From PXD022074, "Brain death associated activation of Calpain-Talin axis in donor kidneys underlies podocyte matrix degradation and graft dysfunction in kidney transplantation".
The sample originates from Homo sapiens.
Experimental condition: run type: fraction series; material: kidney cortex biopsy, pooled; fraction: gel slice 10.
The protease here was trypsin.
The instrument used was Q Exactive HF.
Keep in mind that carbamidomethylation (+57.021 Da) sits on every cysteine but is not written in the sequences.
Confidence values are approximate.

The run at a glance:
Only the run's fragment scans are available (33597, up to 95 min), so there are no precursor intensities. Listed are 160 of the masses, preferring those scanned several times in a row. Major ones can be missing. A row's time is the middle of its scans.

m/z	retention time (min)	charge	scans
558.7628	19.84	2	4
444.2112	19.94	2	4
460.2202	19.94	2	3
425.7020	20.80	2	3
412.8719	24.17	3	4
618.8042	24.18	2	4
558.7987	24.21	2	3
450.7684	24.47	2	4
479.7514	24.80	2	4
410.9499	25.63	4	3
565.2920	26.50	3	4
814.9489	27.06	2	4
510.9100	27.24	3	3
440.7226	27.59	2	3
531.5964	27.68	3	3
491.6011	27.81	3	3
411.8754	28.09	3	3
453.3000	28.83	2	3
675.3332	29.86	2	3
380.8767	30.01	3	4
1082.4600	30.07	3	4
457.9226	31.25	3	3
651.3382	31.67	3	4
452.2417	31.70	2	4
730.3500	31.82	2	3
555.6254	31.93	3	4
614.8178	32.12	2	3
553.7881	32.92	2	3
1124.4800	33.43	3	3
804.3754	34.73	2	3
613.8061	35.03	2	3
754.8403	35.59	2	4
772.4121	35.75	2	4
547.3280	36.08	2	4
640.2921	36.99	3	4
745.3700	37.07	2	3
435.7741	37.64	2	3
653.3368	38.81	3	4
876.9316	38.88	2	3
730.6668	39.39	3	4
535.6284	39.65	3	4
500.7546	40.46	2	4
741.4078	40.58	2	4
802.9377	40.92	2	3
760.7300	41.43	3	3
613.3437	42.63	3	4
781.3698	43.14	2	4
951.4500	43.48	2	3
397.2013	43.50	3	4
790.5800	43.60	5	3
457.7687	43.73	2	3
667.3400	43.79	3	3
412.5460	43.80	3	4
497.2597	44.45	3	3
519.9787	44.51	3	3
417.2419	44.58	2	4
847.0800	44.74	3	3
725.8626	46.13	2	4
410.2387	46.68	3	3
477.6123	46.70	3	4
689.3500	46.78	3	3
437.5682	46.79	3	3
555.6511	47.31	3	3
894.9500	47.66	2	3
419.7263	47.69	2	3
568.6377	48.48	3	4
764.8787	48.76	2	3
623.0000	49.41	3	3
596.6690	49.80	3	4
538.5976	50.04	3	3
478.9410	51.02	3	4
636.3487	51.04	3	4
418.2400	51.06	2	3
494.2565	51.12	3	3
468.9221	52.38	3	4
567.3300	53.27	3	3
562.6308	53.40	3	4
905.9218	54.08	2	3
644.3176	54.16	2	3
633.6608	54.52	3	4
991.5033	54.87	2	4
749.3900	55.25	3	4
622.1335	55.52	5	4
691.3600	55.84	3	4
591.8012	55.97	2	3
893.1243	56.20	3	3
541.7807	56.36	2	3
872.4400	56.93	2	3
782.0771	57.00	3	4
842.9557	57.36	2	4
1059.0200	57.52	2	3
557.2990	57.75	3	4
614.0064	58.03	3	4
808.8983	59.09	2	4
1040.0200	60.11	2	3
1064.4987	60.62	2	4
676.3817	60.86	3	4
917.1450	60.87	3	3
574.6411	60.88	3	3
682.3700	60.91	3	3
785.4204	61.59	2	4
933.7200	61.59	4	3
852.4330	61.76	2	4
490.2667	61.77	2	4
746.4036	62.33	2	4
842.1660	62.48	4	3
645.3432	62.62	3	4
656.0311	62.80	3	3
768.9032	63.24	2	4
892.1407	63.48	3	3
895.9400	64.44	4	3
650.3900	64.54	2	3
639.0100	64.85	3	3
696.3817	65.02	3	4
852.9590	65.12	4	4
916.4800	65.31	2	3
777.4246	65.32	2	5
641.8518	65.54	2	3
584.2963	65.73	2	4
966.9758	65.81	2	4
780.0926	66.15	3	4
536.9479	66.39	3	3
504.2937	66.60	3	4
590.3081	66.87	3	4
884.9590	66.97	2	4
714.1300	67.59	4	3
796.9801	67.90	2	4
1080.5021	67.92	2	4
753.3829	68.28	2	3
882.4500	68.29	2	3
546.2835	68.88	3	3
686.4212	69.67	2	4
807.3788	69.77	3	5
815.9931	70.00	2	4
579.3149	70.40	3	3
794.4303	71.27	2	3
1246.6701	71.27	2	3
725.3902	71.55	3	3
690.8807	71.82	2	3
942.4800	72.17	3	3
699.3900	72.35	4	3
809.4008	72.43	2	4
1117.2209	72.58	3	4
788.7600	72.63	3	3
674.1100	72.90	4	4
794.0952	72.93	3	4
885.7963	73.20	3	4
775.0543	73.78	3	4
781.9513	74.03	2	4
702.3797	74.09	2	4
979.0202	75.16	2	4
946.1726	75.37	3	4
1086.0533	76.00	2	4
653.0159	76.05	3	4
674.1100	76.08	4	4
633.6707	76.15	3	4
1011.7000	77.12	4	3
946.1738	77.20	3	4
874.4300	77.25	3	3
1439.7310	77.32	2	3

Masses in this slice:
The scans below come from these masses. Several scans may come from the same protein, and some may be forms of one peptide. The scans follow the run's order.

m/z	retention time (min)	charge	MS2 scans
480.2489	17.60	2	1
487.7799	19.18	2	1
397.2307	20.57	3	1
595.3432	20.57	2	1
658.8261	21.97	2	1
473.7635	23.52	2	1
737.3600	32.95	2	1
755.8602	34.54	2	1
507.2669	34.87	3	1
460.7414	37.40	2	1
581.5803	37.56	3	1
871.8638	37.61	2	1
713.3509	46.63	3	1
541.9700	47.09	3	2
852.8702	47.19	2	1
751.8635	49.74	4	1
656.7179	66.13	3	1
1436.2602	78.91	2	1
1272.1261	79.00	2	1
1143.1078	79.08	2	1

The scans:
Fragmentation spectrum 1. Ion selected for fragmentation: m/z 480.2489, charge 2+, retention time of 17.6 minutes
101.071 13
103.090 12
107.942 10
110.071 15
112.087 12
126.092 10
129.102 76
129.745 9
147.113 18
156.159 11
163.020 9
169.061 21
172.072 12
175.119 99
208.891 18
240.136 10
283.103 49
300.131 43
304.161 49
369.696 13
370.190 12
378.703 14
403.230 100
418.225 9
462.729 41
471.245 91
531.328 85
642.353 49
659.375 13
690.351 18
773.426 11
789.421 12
Ranking:
1. EGNQKVER (prob. 99%)
Labelled peaks:
101.071 13 Q immonium
103.090 12 unassigned
107.942 10 unassigned
110.071 15 unassigned
112.087 12 R-NH3 immonium
126.092 10 unassigned
129.102 76 unassigned
129.745 9 unassigned
147.113 18 unassigned
156.159 11 unassigned
163.020 9 unassigned
169.061 21 b2-H2O
172.072 12 internal GN
175.119 99 y1
208.891 18 unassigned
240.136 10 unassigned
283.103 49 b3-H2O
300.131 43 internal GNQ
304.161 49 y2
369.696 13 unassigned
370.190 12 unassigned
378.703 14 y6-NH3(2+)
403.230 100 y3
418.225 9 unassigned
462.729 41 unassigned
471.245 91 parent-H2O(2+)
531.328 85 y4
642.353 49 y5-NH3
659.375 13 unassigned
690.351 18 unassigned
773.426 11 y6
789.421 12 unassigned

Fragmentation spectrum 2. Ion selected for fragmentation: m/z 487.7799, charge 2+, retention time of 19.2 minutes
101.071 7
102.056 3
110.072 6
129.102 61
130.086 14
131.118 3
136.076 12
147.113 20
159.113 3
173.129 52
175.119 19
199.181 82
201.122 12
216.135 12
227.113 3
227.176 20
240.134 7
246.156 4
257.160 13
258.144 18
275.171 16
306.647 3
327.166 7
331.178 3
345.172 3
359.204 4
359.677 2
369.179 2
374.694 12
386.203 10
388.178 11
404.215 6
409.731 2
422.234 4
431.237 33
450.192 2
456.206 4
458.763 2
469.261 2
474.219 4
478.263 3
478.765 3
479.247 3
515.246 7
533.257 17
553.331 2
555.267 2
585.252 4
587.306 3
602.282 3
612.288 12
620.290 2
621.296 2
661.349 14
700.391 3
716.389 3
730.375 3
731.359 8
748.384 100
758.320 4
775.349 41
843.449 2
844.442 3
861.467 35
Ranking:
1. ILSKEEQK (prob. 99%)
Labelled peaks:
101.071 7 Q immonium
102.056 3 E immonium
110.072 6 unassigned
129.102 61 y1-H2O
130.086 14 y1-NH3
131.118 3 unassigned
136.076 12 unassigned
147.113 20 y1
159.113 3 unassigned
173.129 52 internal LS-CO
175.119 19 unassigned
199.181 82 a2
201.122 12 internal LS
216.135 12 internal SK
227.113 3 unassigned
227.176 20 b2
240.134 7 unassigned
246.156 4 unassigned
257.160 13 y2-H2O
258.144 18 y2-NH3
275.171 16 y2
306.647 3 unassigned
327.166 7 unassigned
331.178 3 y5(2+)
345.172 3 unassigned
359.204 4 unassigned
359.677 2 unassigned
369.179 2 unassigned
374.694 12 y6(2+)
386.203 10 y3-H2O
388.178 11 unassigned
404.215 6 y3
409.731 2 unassigned
422.234 4 y7-H2O(2+)
431.237 33 y7(2+)
450.192 2 unassigned
456.206 4 unassigned
458.763 2 unassigned
469.261 2 unassigned
474.219 4 internal SKEE
478.263 3 unassigned
478.765 3 unassigned
479.247 3 unassigned
515.246 7 y4-H2O
533.257 17 y4
553.331 2 b5-H2O
555.267 2 unassigned
585.252 4 unassigned
587.306 3 unassigned
602.282 3 unassigned
612.288 12 unassigned
620.290 2 unassigned
621.296 2 unassigned
661.349 14 y5
700.391 3 b6
716.389 3 unassigned
730.375 3 y6-H2O
731.359 8 y6-NH3
748.384 100 y6
758.320 4 unassigned
775.349 41 unassigned
843.449 2 y7-H2O
844.442 3 y7-NH3
861.467 35 y7

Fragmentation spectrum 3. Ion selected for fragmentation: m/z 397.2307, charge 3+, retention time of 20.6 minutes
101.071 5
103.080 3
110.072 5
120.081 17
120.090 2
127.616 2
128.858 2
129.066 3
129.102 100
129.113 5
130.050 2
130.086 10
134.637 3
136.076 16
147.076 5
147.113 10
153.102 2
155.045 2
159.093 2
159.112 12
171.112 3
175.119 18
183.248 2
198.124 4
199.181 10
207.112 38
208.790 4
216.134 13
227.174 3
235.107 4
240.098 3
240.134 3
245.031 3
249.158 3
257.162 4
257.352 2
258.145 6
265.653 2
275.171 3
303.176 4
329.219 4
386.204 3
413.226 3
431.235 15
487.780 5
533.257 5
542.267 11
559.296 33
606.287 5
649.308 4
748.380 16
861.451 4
Relative to scan 2, the neutral mass is about 215.13 Da heavier. Recurring here: that scan's y1, y2, y4, y6 and y7(2+).
Ranking:
1. SKILSKEEQK (prob. 99%)
Labelled peaks:
101.071 5 Q immonium
103.080 3 unassigned
110.072 5 unassigned
120.081 17 unassigned
120.090 2 unassigned
127.616 2 unassigned
128.858 2 unassigned
129.066 3 unassigned
129.102 100 y1-H2O
129.113 5 unassigned
130.050 2 unassigned
130.086 10 y1-NH3
134.637 3 unassigned
136.076 16 unassigned
147.076 5 unassigned
147.113 10 y1
153.102 2 unassigned
155.045 2 unassigned
159.093 2 unassigned
159.112 12 unassigned
171.112 3 unassigned
175.119 18 unassigned
183.248 2 unassigned
198.124 4 b2-H2O
199.181 10 unassigned
207.112 38 unassigned
208.790 4 unassigned
216.134 13 b2
227.174 3 unassigned
235.107 4 unassigned
240.098 3 unassigned
240.134 3 unassigned
245.031 3 unassigned
249.158 3 unassigned
257.162 4 y2-H2O
257.352 2 unassigned
258.145 6 y2-NH3
265.653 2 unassigned
275.171 3 y2
303.176 4 unassigned
329.219 4 b3
386.204 3 y3-H2O
413.226 3 unassigned
431.235 15 y7(2+)
487.780 5 y8(2+)
533.257 5 y4
542.267 11 unassigned
559.296 33 unassigned
606.287 5 unassigned
649.308 4 unassigned
748.380 16 y6
861.451 4 unassigned

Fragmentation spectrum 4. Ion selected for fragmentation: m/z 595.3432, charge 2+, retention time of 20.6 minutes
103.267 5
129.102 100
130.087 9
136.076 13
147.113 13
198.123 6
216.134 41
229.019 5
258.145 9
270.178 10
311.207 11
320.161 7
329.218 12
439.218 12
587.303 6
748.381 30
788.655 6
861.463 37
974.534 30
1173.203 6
The same neutral mass as scan 3, in a different charge state and at about the same time. Shared peaks include that scan's b2, b3, y1 and y6.
Ranking:
1. SKILSKEEQK (prob. 90%)
Labelled peaks:
103.267 5 unassigned
129.102 100 y1-H2O
130.087 9 y1-NH3
136.076 13 unassigned
147.113 13 y1
198.123 6 b2-H2O
216.134 41 b2
229.019 5 unassigned
258.145 9 y2-NH3
270.178 10 unassigned
311.207 11 b3-H2O
320.161 7 unassigned
329.218 12 b3
439.218 12 unassigned
587.303 6 unassigned
748.381 30 y6
788.655 6 unassigned
861.463 37 y7
974.534 30 y8
1173.203 6 unassigned

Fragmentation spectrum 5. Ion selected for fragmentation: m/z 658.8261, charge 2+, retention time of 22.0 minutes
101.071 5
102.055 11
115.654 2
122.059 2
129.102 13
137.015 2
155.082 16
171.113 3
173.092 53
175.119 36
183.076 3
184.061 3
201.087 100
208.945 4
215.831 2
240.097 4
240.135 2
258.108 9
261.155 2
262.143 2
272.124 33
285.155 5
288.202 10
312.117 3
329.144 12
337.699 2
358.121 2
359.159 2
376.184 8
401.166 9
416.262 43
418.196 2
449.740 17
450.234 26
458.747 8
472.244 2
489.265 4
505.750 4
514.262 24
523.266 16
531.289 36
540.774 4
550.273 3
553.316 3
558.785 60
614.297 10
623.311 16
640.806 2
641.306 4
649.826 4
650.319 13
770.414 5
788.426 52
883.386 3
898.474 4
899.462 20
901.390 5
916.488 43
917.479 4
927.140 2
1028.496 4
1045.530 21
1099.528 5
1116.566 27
Ranking:
1. AEAEQEKDQLR (prob. 99%)
Labelled peaks:
101.071 5 Q immonium
102.055 11 E immonium
115.654 2 unassigned
122.059 2 unassigned
129.102 13 unassigned
137.015 2 unassigned
155.082 16 unassigned
171.113 3 unassigned
173.092 53 a2
175.119 36 y1
183.076 3 b2-H2O
184.061 3 unassigned
201.087 100 b2
208.945 4 unassigned
215.831 2 unassigned
240.097 4 internal EQ-H2O
240.135 2 unassigned
258.108 9 internal EQ
261.155 2 unassigned
262.143 2 unassigned
272.124 33 b3
285.155 5 unassigned
288.202 10 y2
312.117 3 unassigned
329.144 12 internal AEQ
337.699 2 unassigned
358.121 2 unassigned
359.159 2 unassigned
376.184 8 unassigned
401.166 9 b4
416.262 43 y3
418.196 2 unassigned
449.740 17 y7-H2O(2+)
450.234 26 y7-NH3(2+)
458.747 8 y7(2+)
472.244 2 unassigned
489.265 4 unassigned
505.750 4 unassigned
514.262 24 y4-NH3
523.266 16 y8(2+)
531.289 36 y4
540.774 4 unassigned
550.273 3 y9-NH3(2+)
553.316 3 unassigned
558.785 60 y9(2+)
614.297 10 y10-H2O(2+)
623.311 16 y10(2+)
640.806 2 unassigned
641.306 4 unassigned
649.826 4 parent-H2O(2+)
650.319 13 parent-NH3(2+)
770.414 5 y6-H2O
788.426 52 y6
883.386 3 b8-H2O
898.474 4 y7-H2O
899.462 20 y7-NH3
901.390 5 b8
916.488 43 y7
917.479 4 unassigned
927.140 2 unassigned
1028.496 4 y8-NH3
1045.530 21 y8
1099.528 5 y9-NH3
1116.566 27 y9

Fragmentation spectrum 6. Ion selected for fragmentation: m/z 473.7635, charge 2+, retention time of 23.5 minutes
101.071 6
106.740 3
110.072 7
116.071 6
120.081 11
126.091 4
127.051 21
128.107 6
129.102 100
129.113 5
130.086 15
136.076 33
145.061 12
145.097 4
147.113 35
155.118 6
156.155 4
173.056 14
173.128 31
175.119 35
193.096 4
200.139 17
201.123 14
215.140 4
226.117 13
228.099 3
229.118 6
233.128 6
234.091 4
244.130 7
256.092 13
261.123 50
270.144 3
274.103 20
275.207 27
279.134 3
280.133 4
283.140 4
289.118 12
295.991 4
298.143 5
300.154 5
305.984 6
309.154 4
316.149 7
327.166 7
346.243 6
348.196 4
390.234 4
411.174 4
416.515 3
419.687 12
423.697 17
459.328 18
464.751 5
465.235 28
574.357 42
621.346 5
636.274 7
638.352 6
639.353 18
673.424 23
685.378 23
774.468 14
Ranking:
1. GDTVDLAKK (prob. 99%)
Labelled peaks:
101.071 6 unassigned
106.740 3 unassigned
110.072 7 unassigned
116.071 6 unassigned
120.081 11 unassigned
126.091 4 unassigned
127.051 21 unassigned
128.107 6 unassigned
129.102 100 y1-H2O
129.113 5 unassigned
130.086 15 y1-NH3
136.076 33 unassigned
145.061 12 a2
145.097 4 unassigned
147.113 35 y1
155.118 6 unassigned
156.155 4 unassigned
173.056 14 b2
173.128 31 unassigned
175.119 35 unassigned
193.096 4 unassigned
200.139 17 unassigned
201.123 14 unassigned
215.140 4 unassigned
226.117 13 unassigned
228.099 3 unassigned
229.118 6 unassigned
233.128 6 unassigned
234.091 4 unassigned
244.130 7 unassigned
256.092 13 b3-H2O
261.123 50 unassigned
270.144 3 unassigned
274.103 20 b3
275.207 27 y2
279.134 3 unassigned
280.133 4 unassigned
283.140 4 unassigned
289.118 12 unassigned
295.991 4 unassigned
298.143 5 unassigned
300.154 5 internal DLA
305.984 6 unassigned
309.154 4 unassigned
316.149 7 internal DTV
327.166 7 unassigned
346.243 6 y3
348.196 4 unassigned
390.234 4 unassigned
411.174 4 unassigned
416.515 3 unassigned
419.687 12 unassigned
423.697 17 unassigned
459.328 18 y4
464.751 5 unassigned
465.235 28 unassigned
574.357 42 y5
621.346 5 unassigned
636.274 7 unassigned
638.352 6 unassigned
639.353 18 unassigned
673.424 23 y6
685.378 23 unassigned
774.468 14 y7

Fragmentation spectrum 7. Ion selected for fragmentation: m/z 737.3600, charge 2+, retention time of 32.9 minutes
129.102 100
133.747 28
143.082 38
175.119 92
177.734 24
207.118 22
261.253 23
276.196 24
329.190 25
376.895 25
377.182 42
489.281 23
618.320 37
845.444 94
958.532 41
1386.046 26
Ranking:
1. AAEDELNIEAKDR (prob. 99%)
Labelled peaks:
129.102 100 unassigned
133.747 28 unassigned
143.082 38 b2
175.119 92 y1
177.734 24 unassigned
207.118 22 unassigned
261.253 23 unassigned
276.196 24 unassigned
329.190 25 unassigned
376.895 25 unassigned
377.182 42 unassigned
489.281 23 y4
618.320 37 y5
845.444 94 y7
958.532 41 y8
1386.046 26 unassigned

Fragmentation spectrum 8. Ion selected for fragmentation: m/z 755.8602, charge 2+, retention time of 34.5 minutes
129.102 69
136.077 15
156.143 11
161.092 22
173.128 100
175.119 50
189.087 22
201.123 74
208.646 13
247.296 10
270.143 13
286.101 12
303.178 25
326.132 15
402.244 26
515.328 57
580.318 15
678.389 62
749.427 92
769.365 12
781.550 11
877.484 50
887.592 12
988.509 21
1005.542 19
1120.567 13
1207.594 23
Ranking:
1. TSDSDQQAYLVQR (prob. 99%)
Labelled peaks:
129.102 69 unassigned
136.077 15 Y immonium
156.143 11 unassigned
161.092 22 a2
173.128 100 unassigned
175.119 50 y1
189.087 22 b2
201.123 74 unassigned
208.646 13 unassigned
247.296 10 unassigned
270.143 13 unassigned
286.101 12 b3-H2O
303.178 25 y2
326.132 15 unassigned
402.244 26 y3
515.328 57 y4
580.318 15 unassigned
678.389 62 y5
749.427 92 y6
769.365 12 unassigned
781.550 11 unassigned
877.484 50 y7
887.592 12 unassigned
988.509 21 y8-NH3
1005.542 19 y8
1120.567 13 y9
1207.594 23 y10

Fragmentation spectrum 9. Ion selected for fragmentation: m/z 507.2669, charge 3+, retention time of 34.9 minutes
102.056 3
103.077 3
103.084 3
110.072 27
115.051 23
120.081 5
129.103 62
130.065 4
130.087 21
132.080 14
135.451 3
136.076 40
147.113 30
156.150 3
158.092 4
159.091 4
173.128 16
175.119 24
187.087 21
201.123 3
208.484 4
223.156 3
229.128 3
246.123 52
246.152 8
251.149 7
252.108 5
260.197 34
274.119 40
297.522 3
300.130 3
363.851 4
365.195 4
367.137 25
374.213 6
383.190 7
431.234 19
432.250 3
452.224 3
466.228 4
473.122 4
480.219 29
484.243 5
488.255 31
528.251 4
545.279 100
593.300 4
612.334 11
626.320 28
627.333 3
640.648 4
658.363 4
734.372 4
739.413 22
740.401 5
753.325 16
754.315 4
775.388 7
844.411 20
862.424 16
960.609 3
Ranking:
1. KPGLDTYSLGGGGAAR (prob. 99%)
Labelled peaks:
102.056 3 unassigned
103.077 3 unassigned
103.084 3 unassigned
110.072 27 unassigned
115.051 23 unassigned
120.081 5 unassigned
129.103 62 unassigned
130.065 4 unassigned
130.087 21 unassigned
132.080 14 unassigned
135.451 3 unassigned
136.076 40 Y immonium
147.113 30 unassigned
156.150 3 unassigned
158.092 4 y1-NH3
159.091 4 unassigned
173.128 16 unassigned
175.119 24 y1
187.087 21 unassigned
201.123 3 unassigned
208.484 4 unassigned
223.156 3 unassigned
229.128 3 y2-NH3
246.123 52 unassigned
246.152 8 y2
251.149 7 unassigned
252.108 5 unassigned
260.197 34 unassigned
274.119 40 unassigned
297.522 3 unassigned
300.130 3 unassigned
363.851 4 unassigned
365.195 4 unassigned
367.137 25 unassigned
374.213 6 y4
383.190 7 internal PGLD
431.234 19 y5
432.250 3 unassigned
452.224 3 unassigned
466.228 4 unassigned
473.122 4 unassigned
480.219 29 unassigned
484.243 5 unassigned
488.255 31 y6
528.251 4 y7-NH3
545.279 100 y7
593.300 4 b13-H2O(2+)
612.334 11 b6
626.320 28 unassigned
627.333 3 unassigned
640.648 4 unassigned
658.363 4 y8
734.372 4 unassigned
739.413 22 unassigned
740.401 5 unassigned
753.325 16 unassigned
754.315 4 unassigned
775.388 7 b7
844.411 20 b8-H2O
862.424 16 b8
960.609 3 unassigned

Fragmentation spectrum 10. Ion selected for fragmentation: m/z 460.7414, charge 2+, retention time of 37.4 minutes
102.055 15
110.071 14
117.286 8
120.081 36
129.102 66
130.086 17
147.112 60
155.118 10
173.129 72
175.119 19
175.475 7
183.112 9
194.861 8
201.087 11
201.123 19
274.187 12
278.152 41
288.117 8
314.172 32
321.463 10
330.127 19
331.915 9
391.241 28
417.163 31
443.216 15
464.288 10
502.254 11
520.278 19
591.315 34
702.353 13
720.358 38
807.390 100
Ranking:
1. LSEAELMK (prob. 99%)
Labelled peaks:
102.055 15 E immonium
110.071 14 unassigned
117.286 8 unassigned
120.081 36 unassigned
129.102 66 y1-H2O
130.086 17 y1-NH3
147.112 60 y1
155.118 10 unassigned
173.129 72 a2
175.119 19 unassigned
175.475 7 unassigned
183.112 9 b2-H2O
194.861 8 unassigned
201.087 11 internal EA
201.123 19 b2
274.187 12 unassigned
278.152 41 y2
288.117 8 internal SEA
314.172 32 internal AEL
321.463 10 unassigned
330.127 19 internal EAE
331.915 9 unassigned
391.241 28 unassigned
417.163 31 internal SEAE
443.216 15 unassigned
464.288 10 unassigned
502.254 11 unassigned
520.278 19 y4
591.315 34 y5
702.353 13 y6-H2O
720.358 38 y6
807.390 100 y7

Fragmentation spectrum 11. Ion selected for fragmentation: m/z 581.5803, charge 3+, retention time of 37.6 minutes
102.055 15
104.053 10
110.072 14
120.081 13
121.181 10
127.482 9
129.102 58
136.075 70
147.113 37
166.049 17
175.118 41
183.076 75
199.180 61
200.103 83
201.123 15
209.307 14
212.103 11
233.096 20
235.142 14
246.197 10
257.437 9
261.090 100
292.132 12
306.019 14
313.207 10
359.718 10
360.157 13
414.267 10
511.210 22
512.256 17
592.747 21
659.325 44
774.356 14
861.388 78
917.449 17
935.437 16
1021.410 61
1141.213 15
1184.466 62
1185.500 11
Ranking:
1. AQMEVYCSDFHAER (prob. 99%)
Labelled peaks:
102.055 15 E immonium
104.053 10 M immonium
110.072 14 H immonium
120.081 13 F immonium
121.181 10 unassigned
127.482 9 unassigned
129.102 58 unassigned
136.075 70 Y immonium
147.113 37 unassigned
166.049 17 unassigned
175.118 41 y1
183.076 75 b2-NH3
199.180 61 unassigned
200.103 83 b2
201.123 15 unassigned
209.307 14 unassigned
212.103 11 unassigned
233.096 20 internal ME-CO
235.142 14 unassigned
246.197 10 unassigned
257.437 9 unassigned
261.090 100 internal ME
292.132 12 unassigned
306.019 14 unassigned
313.207 10 unassigned
359.718 10 unassigned
360.157 13 internal MEV
414.267 10 unassigned
511.210 22 y8(2+)
512.256 17 y4
592.747 21 y9(2+)
659.325 44 y5
774.356 14 y6
861.388 78 y7
917.449 17 unassigned
935.437 16 unassigned
1021.410 61 y8
1141.213 15 unassigned
1184.466 62 y9
1185.500 11 unassigned

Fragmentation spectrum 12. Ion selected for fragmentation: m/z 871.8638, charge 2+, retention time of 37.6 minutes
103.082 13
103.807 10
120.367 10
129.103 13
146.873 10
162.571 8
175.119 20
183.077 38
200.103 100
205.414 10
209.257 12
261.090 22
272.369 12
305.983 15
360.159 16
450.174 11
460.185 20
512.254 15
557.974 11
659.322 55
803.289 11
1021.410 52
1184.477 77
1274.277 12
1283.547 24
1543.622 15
The same neutral mass as scan 11, in a different charge state and at about the same time. The peaks in common include that scan's b2, y1, y4, y5, y8 and y9.
Ranking:
1. AQMEVYCSDFHAER (prob. 99%)
Labelled peaks:
103.082 13 unassigned
103.807 10 unassigned
120.367 10 unassigned
129.103 13 unassigned
146.873 10 unassigned
162.571 8 unassigned
175.119 20 y1
183.077 38 b2-NH3
200.103 100 b2
205.414 10 unassigned
209.257 12 unassigned
261.090 22 internal ME
272.369 12 unassigned
305.983 15 unassigned
360.159 16 internal MEV
450.174 11 unassigned
460.185 20 b4
512.254 15 y4
557.974 11 unassigned
659.322 55 y5
803.289 11 unassigned
1021.410 52 y8
1184.477 77 y9
1274.277 12 unassigned
1283.547 24 y10
1543.622 15 y12

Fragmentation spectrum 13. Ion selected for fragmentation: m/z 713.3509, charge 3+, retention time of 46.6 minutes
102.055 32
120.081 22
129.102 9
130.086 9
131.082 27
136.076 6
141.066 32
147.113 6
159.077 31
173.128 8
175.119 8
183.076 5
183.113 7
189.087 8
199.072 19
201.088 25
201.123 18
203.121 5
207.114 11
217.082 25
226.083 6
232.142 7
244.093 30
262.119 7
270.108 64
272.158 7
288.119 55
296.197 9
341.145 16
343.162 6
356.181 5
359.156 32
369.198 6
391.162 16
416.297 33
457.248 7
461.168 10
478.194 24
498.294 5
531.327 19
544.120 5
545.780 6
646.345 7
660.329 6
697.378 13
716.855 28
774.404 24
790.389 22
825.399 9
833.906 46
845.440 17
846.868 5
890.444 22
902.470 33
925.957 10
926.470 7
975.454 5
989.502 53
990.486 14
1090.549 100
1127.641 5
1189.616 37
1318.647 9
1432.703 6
Ranking:
1. ASEALSFNEVTSGAQDDLRK (prob. 99%)
Labelled peaks:
102.055 32 E immonium
120.081 22 F immonium
129.102 9 y1-H2O
130.086 9 y1-NH3
131.082 27 a2
136.076 6 unassigned
141.066 32 b2-H2O
147.113 6 y1
159.077 31 b2
173.128 8 internal LS-CO
175.119 8 unassigned
183.076 5 internal EA-H2O
183.113 7 internal LS-H2O
189.087 8 internal TS
199.072 19 internal SE-H2O
201.088 25 internal EA
201.123 18 internal LS
203.121 5 unassigned
207.114 11 unassigned
217.082 25 internal SE
226.083 6 internal NE-H2O
232.142 7 unassigned
244.093 30 internal NE
262.119 7 internal FN
270.108 64 b3-H2O
272.158 7 internal ALS
288.119 55 b3
296.197 9 unassigned
341.145 16 b4-H2O
343.162 6 internal NEV
356.181 5 unassigned
359.156 32 b4
369.198 6 unassigned
391.162 16 internal FNE
416.297 33 y3
457.248 7 unassigned
461.168 10 unassigned
478.194 24 internal SFNE
498.294 5 unassigned
531.327 19 y4
544.120 5 unassigned
545.780 6 y10(2+)
646.345 7 y5
660.329 6 unassigned
697.378 13 unassigned
716.855 28 y13(2+)
774.404 24 y6
790.389 22 y14(2+)
825.399 9 y15-NH3(2+)
833.906 46 y15(2+)
845.440 17 y7
846.868 5 unassigned
890.444 22 y16(2+)
902.470 33 y8
925.957 10 y17(2+)
926.470 7 unassigned
975.454 5 unassigned
989.502 53 y9
990.486 14 y18(2+)
1090.549 100 y10
1127.641 5 unassigned
1189.616 37 y11
1318.647 9 y12
1432.703 6 y13

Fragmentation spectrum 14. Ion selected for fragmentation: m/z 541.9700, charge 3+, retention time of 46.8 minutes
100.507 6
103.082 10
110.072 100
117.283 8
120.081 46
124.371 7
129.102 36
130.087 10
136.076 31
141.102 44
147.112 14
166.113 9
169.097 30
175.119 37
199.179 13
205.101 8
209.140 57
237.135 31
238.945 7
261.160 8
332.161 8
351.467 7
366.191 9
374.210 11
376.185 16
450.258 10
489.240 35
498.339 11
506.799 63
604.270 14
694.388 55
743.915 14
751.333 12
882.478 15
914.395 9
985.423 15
Ranking:
1. HVFIDLPTLQERR (prob. 99%)
Labelled peaks:
100.507 6 unassigned
103.082 10 unassigned
110.072 100 H immonium
117.283 8 unassigned
120.081 46 F immonium
124.371 7 unassigned
129.102 36 unassigned
130.087 10 unassigned
136.076 31 unassigned
141.102 44 unassigned
147.112 14 unassigned
166.113 9 y2(2+)
169.097 30 unassigned
175.119 37 y1
199.179 13 unassigned
205.101 8 unassigned
209.140 57 a2
237.135 31 b2
238.945 7 unassigned
261.160 8 internal FI
332.161 8 unassigned
351.467 7 unassigned
366.191 9 b3-H2O
374.210 11 unassigned
376.185 16 internal FID
450.258 10 y7(2+)
489.240 35 unassigned
498.339 11 unassigned
506.799 63 y8(2+)
604.270 14 unassigned
694.388 55 y11(2+)
743.915 14 y12(2+)
751.333 12 unassigned
882.478 15 y7-NH3
914.395 9 unassigned
985.423 15 unassigned

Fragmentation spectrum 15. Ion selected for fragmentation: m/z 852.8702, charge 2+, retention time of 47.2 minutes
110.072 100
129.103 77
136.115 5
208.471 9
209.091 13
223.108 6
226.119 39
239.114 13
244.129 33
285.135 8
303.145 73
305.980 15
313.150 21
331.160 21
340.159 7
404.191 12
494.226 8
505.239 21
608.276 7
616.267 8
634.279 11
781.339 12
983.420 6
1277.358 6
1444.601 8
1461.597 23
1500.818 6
Ranking:
1. DKSYNNMAFETTHF (prob. 99%)
Labelled peaks:
110.072 100 H immonium
129.103 77 unassigned
136.115 5 unassigned
208.471 9 unassigned
209.091 13 unassigned
223.108 6 unassigned
226.119 39 b2-H2O
239.114 13 internal TH
244.129 33 b2
285.135 8 y2-H2O
303.145 73 y2
305.980 15 unassigned
313.150 21 b3-H2O
331.160 21 b3
340.159 7 internal TTH
404.191 12 y3
494.226 8 b4
505.239 21 y4
608.276 7 b5
616.267 8 y5-H2O
634.279 11 y5
781.339 12 y6
983.420 6 y8
1277.358 6 unassigned
1444.601 8 y12-NH3
1461.597 23 y12
1500.818 6 unassigned

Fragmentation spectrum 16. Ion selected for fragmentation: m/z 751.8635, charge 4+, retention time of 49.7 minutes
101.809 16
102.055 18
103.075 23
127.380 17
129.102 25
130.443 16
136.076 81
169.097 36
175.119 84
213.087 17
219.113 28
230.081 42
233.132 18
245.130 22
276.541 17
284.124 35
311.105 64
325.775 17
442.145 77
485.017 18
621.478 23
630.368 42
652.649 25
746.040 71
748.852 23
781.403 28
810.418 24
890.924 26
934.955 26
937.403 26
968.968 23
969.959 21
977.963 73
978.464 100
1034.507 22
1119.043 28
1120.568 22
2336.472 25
Ranking:
1. YM[Oxidation]MIVDPAISSSGPAGSYRPYDEGLRR (prob. 90%)
Labelled peaks:
101.809 16 unassigned
102.055 18 E immonium
103.075 23 unassigned
127.380 17 unassigned
129.102 25 unassigned
130.443 16 unassigned
136.076 81 Y immonium
169.097 36 internal PA
175.119 84 y1
213.087 17 internal DP
219.113 28 unassigned
230.081 42 unassigned
233.132 18 unassigned
245.130 22 internal MI
276.541 17 unassigned
284.124 35 internal DPA
311.105 64 b2
325.775 17 unassigned
442.145 77 b3
485.017 18 unassigned
621.478 23 unassigned
630.368 42 y5
652.649 25 unassigned
746.040 71 y21(3+)
748.852 23 unassigned
781.403 28 unassigned
810.418 24 unassigned
890.924 26 y16(2+)
934.955 26 unassigned
937.403 26 b8
968.968 23 y18-H2O(2+)
969.959 21 unassigned
977.963 73 y18(2+)
978.464 100 y18(2+)+i
1034.507 22 y19(2+)
1119.043 28 unassigned
1120.568 22 unassigned
2336.472 25 unassigned

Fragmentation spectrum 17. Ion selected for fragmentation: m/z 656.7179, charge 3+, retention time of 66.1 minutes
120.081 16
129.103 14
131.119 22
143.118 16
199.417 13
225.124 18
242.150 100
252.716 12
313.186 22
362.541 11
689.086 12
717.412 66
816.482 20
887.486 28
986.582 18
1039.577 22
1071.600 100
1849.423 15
Ranking:
1. LQAEKADLLGIVSELQLK (prob. 90%)
Labelled peaks:
120.081 16 unassigned
129.103 14 y1-H2O
131.119 22 unassigned
143.118 16 unassigned
199.417 13 unassigned
225.124 18 b2-NH3
242.150 100 b2
252.716 12 unassigned
313.186 22 b3
362.541 11 unassigned
689.086 12 unassigned
717.412 66 y6
816.482 20 y7
887.486 28 unassigned
986.582 18 y9
1039.577 22 b10
1071.600 100 unassigned
1849.423 15 unassigned

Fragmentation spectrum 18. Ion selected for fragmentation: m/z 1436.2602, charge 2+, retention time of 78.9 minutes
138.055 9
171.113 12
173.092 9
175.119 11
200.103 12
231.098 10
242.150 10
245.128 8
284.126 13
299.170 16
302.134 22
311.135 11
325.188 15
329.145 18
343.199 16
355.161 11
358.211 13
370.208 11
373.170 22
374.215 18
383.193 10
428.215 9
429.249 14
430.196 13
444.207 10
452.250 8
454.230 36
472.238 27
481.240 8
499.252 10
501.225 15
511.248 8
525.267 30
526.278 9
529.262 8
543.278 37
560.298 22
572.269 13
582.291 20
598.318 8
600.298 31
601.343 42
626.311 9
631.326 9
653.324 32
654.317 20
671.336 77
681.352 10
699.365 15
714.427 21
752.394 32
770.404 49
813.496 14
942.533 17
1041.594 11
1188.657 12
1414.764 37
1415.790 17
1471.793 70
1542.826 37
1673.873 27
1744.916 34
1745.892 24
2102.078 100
Ranking:
1. AVATEAQVPFLAMAGPEFVEVIGGLGAAR (prob. 99%)
Labelled peaks:
138.055 9 unassigned
171.113 12 b2
173.092 9 internal AT
175.119 11 y1
200.103 12 internal AQ
231.098 10 internal TE
242.150 10 b3
245.128 8 internal PF
284.126 13 internal GPE
299.170 16 internal AQV
302.134 22 internal ATE
311.135 11 internal EAQ-H2O
325.188 15 b4-H2O
329.145 18 internal EAQ
343.199 16 b4
355.161 11 internal AGPE
358.211 13 internal PFL
370.208 11 unassigned
373.170 22 internal ATEA
374.215 18 y4
383.193 10 unassigned
428.215 9 internal EAQV
429.249 14 internal PFLA
430.196 13 internal TEAQ
444.207 10 unassigned
452.250 8 unassigned
454.230 36 b5-H2O
472.238 27 b5
481.240 8 unassigned
499.252 10 unassigned
501.225 15 unassigned
511.248 8 unassigned
525.267 30 b6-H2O
526.278 9 unassigned
529.262 8 unassigned
543.278 37 b6
560.298 22 unassigned
572.269 13 unassigned
582.291 20 unassigned
598.318 8 unassigned
600.298 31 unassigned
601.343 42 y7
626.311 9 unassigned
631.326 9 internal PFLAMA
653.324 32 b7-H2O
654.317 20 b7-NH3
671.336 77 b7
681.352 10 unassigned
699.365 15 unassigned
714.427 21 y8
752.394 32 b8-H2O
770.404 49 b8
813.496 14 y9
942.533 17 y10
1041.594 11 y11
1188.657 12 unassigned
1414.764 37 y14
1415.790 17 unassigned
1471.793 70 y15
1542.826 37 y16
1673.873 27 y17
1744.916 34 y18
1745.892 24 unassigned
2102.078 100 unassigned

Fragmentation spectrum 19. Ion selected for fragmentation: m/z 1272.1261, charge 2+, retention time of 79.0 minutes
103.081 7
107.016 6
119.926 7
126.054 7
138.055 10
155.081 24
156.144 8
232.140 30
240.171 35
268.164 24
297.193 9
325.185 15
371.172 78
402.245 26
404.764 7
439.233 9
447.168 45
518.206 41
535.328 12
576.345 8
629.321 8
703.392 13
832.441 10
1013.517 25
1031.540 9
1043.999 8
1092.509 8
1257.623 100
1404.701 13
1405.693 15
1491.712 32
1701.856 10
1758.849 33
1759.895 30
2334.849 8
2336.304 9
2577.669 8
Ranking:
1. [Gln->pyro-Glu]-QFGMAPGIGPISFPEAQEGLMGIGR (prob. 90%)
Labelled peaks:
103.081 7 unassigned
107.016 6 unassigned
119.926 7 unassigned
126.054 7 unassigned
138.055 10 unassigned
155.081 24 internal PG
156.144 8 unassigned
232.140 30 y2
240.171 35 unassigned
268.164 24 internal PGI
297.193 9 unassigned
325.185 15 internal PGIG
371.172 78 unassigned
402.245 26 y4
404.764 7 unassigned
439.233 9 unassigned
447.168 45 b4
518.206 41 b5
535.328 12 unassigned
576.345 8 unassigned
629.321 8 y12(2+)
703.392 13 y7
832.441 10 y8
1013.517 25 y20(2+)
1031.540 9 y10
1043.999 8 unassigned
1092.509 8 unassigned
1257.623 100 y12
1404.701 13 y13
1405.693 15 y13+i
1491.712 32 y14
1701.856 10 y16
1758.849 33 unassigned
1759.895 30 unassigned
2334.849 8 unassigned
2336.304 9 unassigned
2577.669 8 unassigned

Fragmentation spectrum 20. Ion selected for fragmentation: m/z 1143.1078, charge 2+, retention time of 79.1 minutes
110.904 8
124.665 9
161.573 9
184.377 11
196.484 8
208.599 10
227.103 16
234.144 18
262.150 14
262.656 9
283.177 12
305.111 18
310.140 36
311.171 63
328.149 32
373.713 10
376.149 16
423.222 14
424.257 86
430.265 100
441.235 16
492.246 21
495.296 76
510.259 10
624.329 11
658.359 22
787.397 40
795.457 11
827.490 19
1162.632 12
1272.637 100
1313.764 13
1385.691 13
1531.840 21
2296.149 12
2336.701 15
Ranking:
1. [Delta:H(2)C(2)]-AGGVLAYELLPALDEVLASDSR (prob. 40%)
2. something unlisted (prob. 60%)
Labelled peaks:
110.904 8 unassigned
124.665 9 unassigned
161.573 9 unassigned
184.377 11 unassigned
196.484 8 unassigned
208.599 10 unassigned
227.103 16 unassigned
234.144 18 unassigned
262.150 14 y2
262.656 9 unassigned
283.177 12 a4
305.111 18 unassigned
310.140 36 unassigned
311.171 63 b4
328.149 32 unassigned
373.713 10 unassigned
376.149 16 unassigned
423.222 14 unassigned
424.257 86 b5
430.265 100 unassigned
441.235 16 unassigned
492.246 21 unassigned
495.296 76 b6
510.259 10 unassigned
624.329 11 unassigned
658.359 22 b7
787.397 40 b8
795.457 11 unassigned
827.490 19 unassigned
1162.632 12 unassigned
1272.637 100 y12
1313.764 13 unassigned
1385.691 13 unassigned
1531.840 21 unassigned
2296.149 12 unassigned
2336.701 15 unassigned

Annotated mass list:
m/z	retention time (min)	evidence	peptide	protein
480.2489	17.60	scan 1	EGNQKVER	OPTN
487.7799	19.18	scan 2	ILSKEEQK	SPG7
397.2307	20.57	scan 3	SKILSKEEQK	SPG7
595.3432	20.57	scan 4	SKILSKEEQK	SPG7
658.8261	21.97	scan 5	AEAEQEKDQLR	OPTN
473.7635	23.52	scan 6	GDTVDLAKK	NAGLU
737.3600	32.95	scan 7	AAEDELNIEAKDR	SPG7
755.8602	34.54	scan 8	TSDSDQQAYLVQR	OPTN
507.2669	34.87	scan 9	KPGLDTYSLGGGGAAR	NAGLU
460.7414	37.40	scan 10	LSEAELMK	OPTN
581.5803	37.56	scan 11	AQMEVYCSDFHAER	OPTN
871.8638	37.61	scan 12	AQMEVYCSDFHAER	OPTN
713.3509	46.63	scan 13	ASEALSFNEVTSGAQDDLRK	SPG7
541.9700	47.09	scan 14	HVFIDLPTLQERR	SPG7
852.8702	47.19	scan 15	DKSYNNMAFETTHF	SLC5A12
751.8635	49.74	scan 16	YM[Oxidation]MIVDPAISSSGPAGSYRPYDEGLRR	GAA
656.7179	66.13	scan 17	LQAEKADLLGIVSELQLK	OPTN
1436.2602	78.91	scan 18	AVATEAQVPFLAMAGPEFVEVIGGLGAAR	SPG7
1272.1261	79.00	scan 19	[Gln->pyro-Glu]-QFGMAPGIGPISFPEAQEGLMGIGR	SPG7
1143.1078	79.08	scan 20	[Delta:H(2)C(2)]-AGGVLAYELLPALDEVLASDSR (only a guess)	NAGLU, if the peptide is right

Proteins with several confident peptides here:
- Scans 1, 5, 8, 10, 11, 12 and 17: 6 peptides of Optineurin (OPTN, Q96CV9). These scans cover residues 134-144, 150-167, 242-249, 320-327, 466-479 and 525-537 of its 577 residues.
- Scans 2, 3, 4, 7, 13, 14, 18 and 19: 7 peptides of Mitochondrial inner membrane m-AAA protease component paraplegin (SPG7, Q9UQ90). These scans cover residues 228-240, 361-389, 474-486, 560-569, 634-653 and 664-688 of its 795 residues.
- Scans 6 and 9: 2 peptides of Alpha-N-acetylglucosaminidase (NAGLU, P54802). These scans cover residues 59-74 and 721-729 of its 743 residues. Scan 20 may belong here too.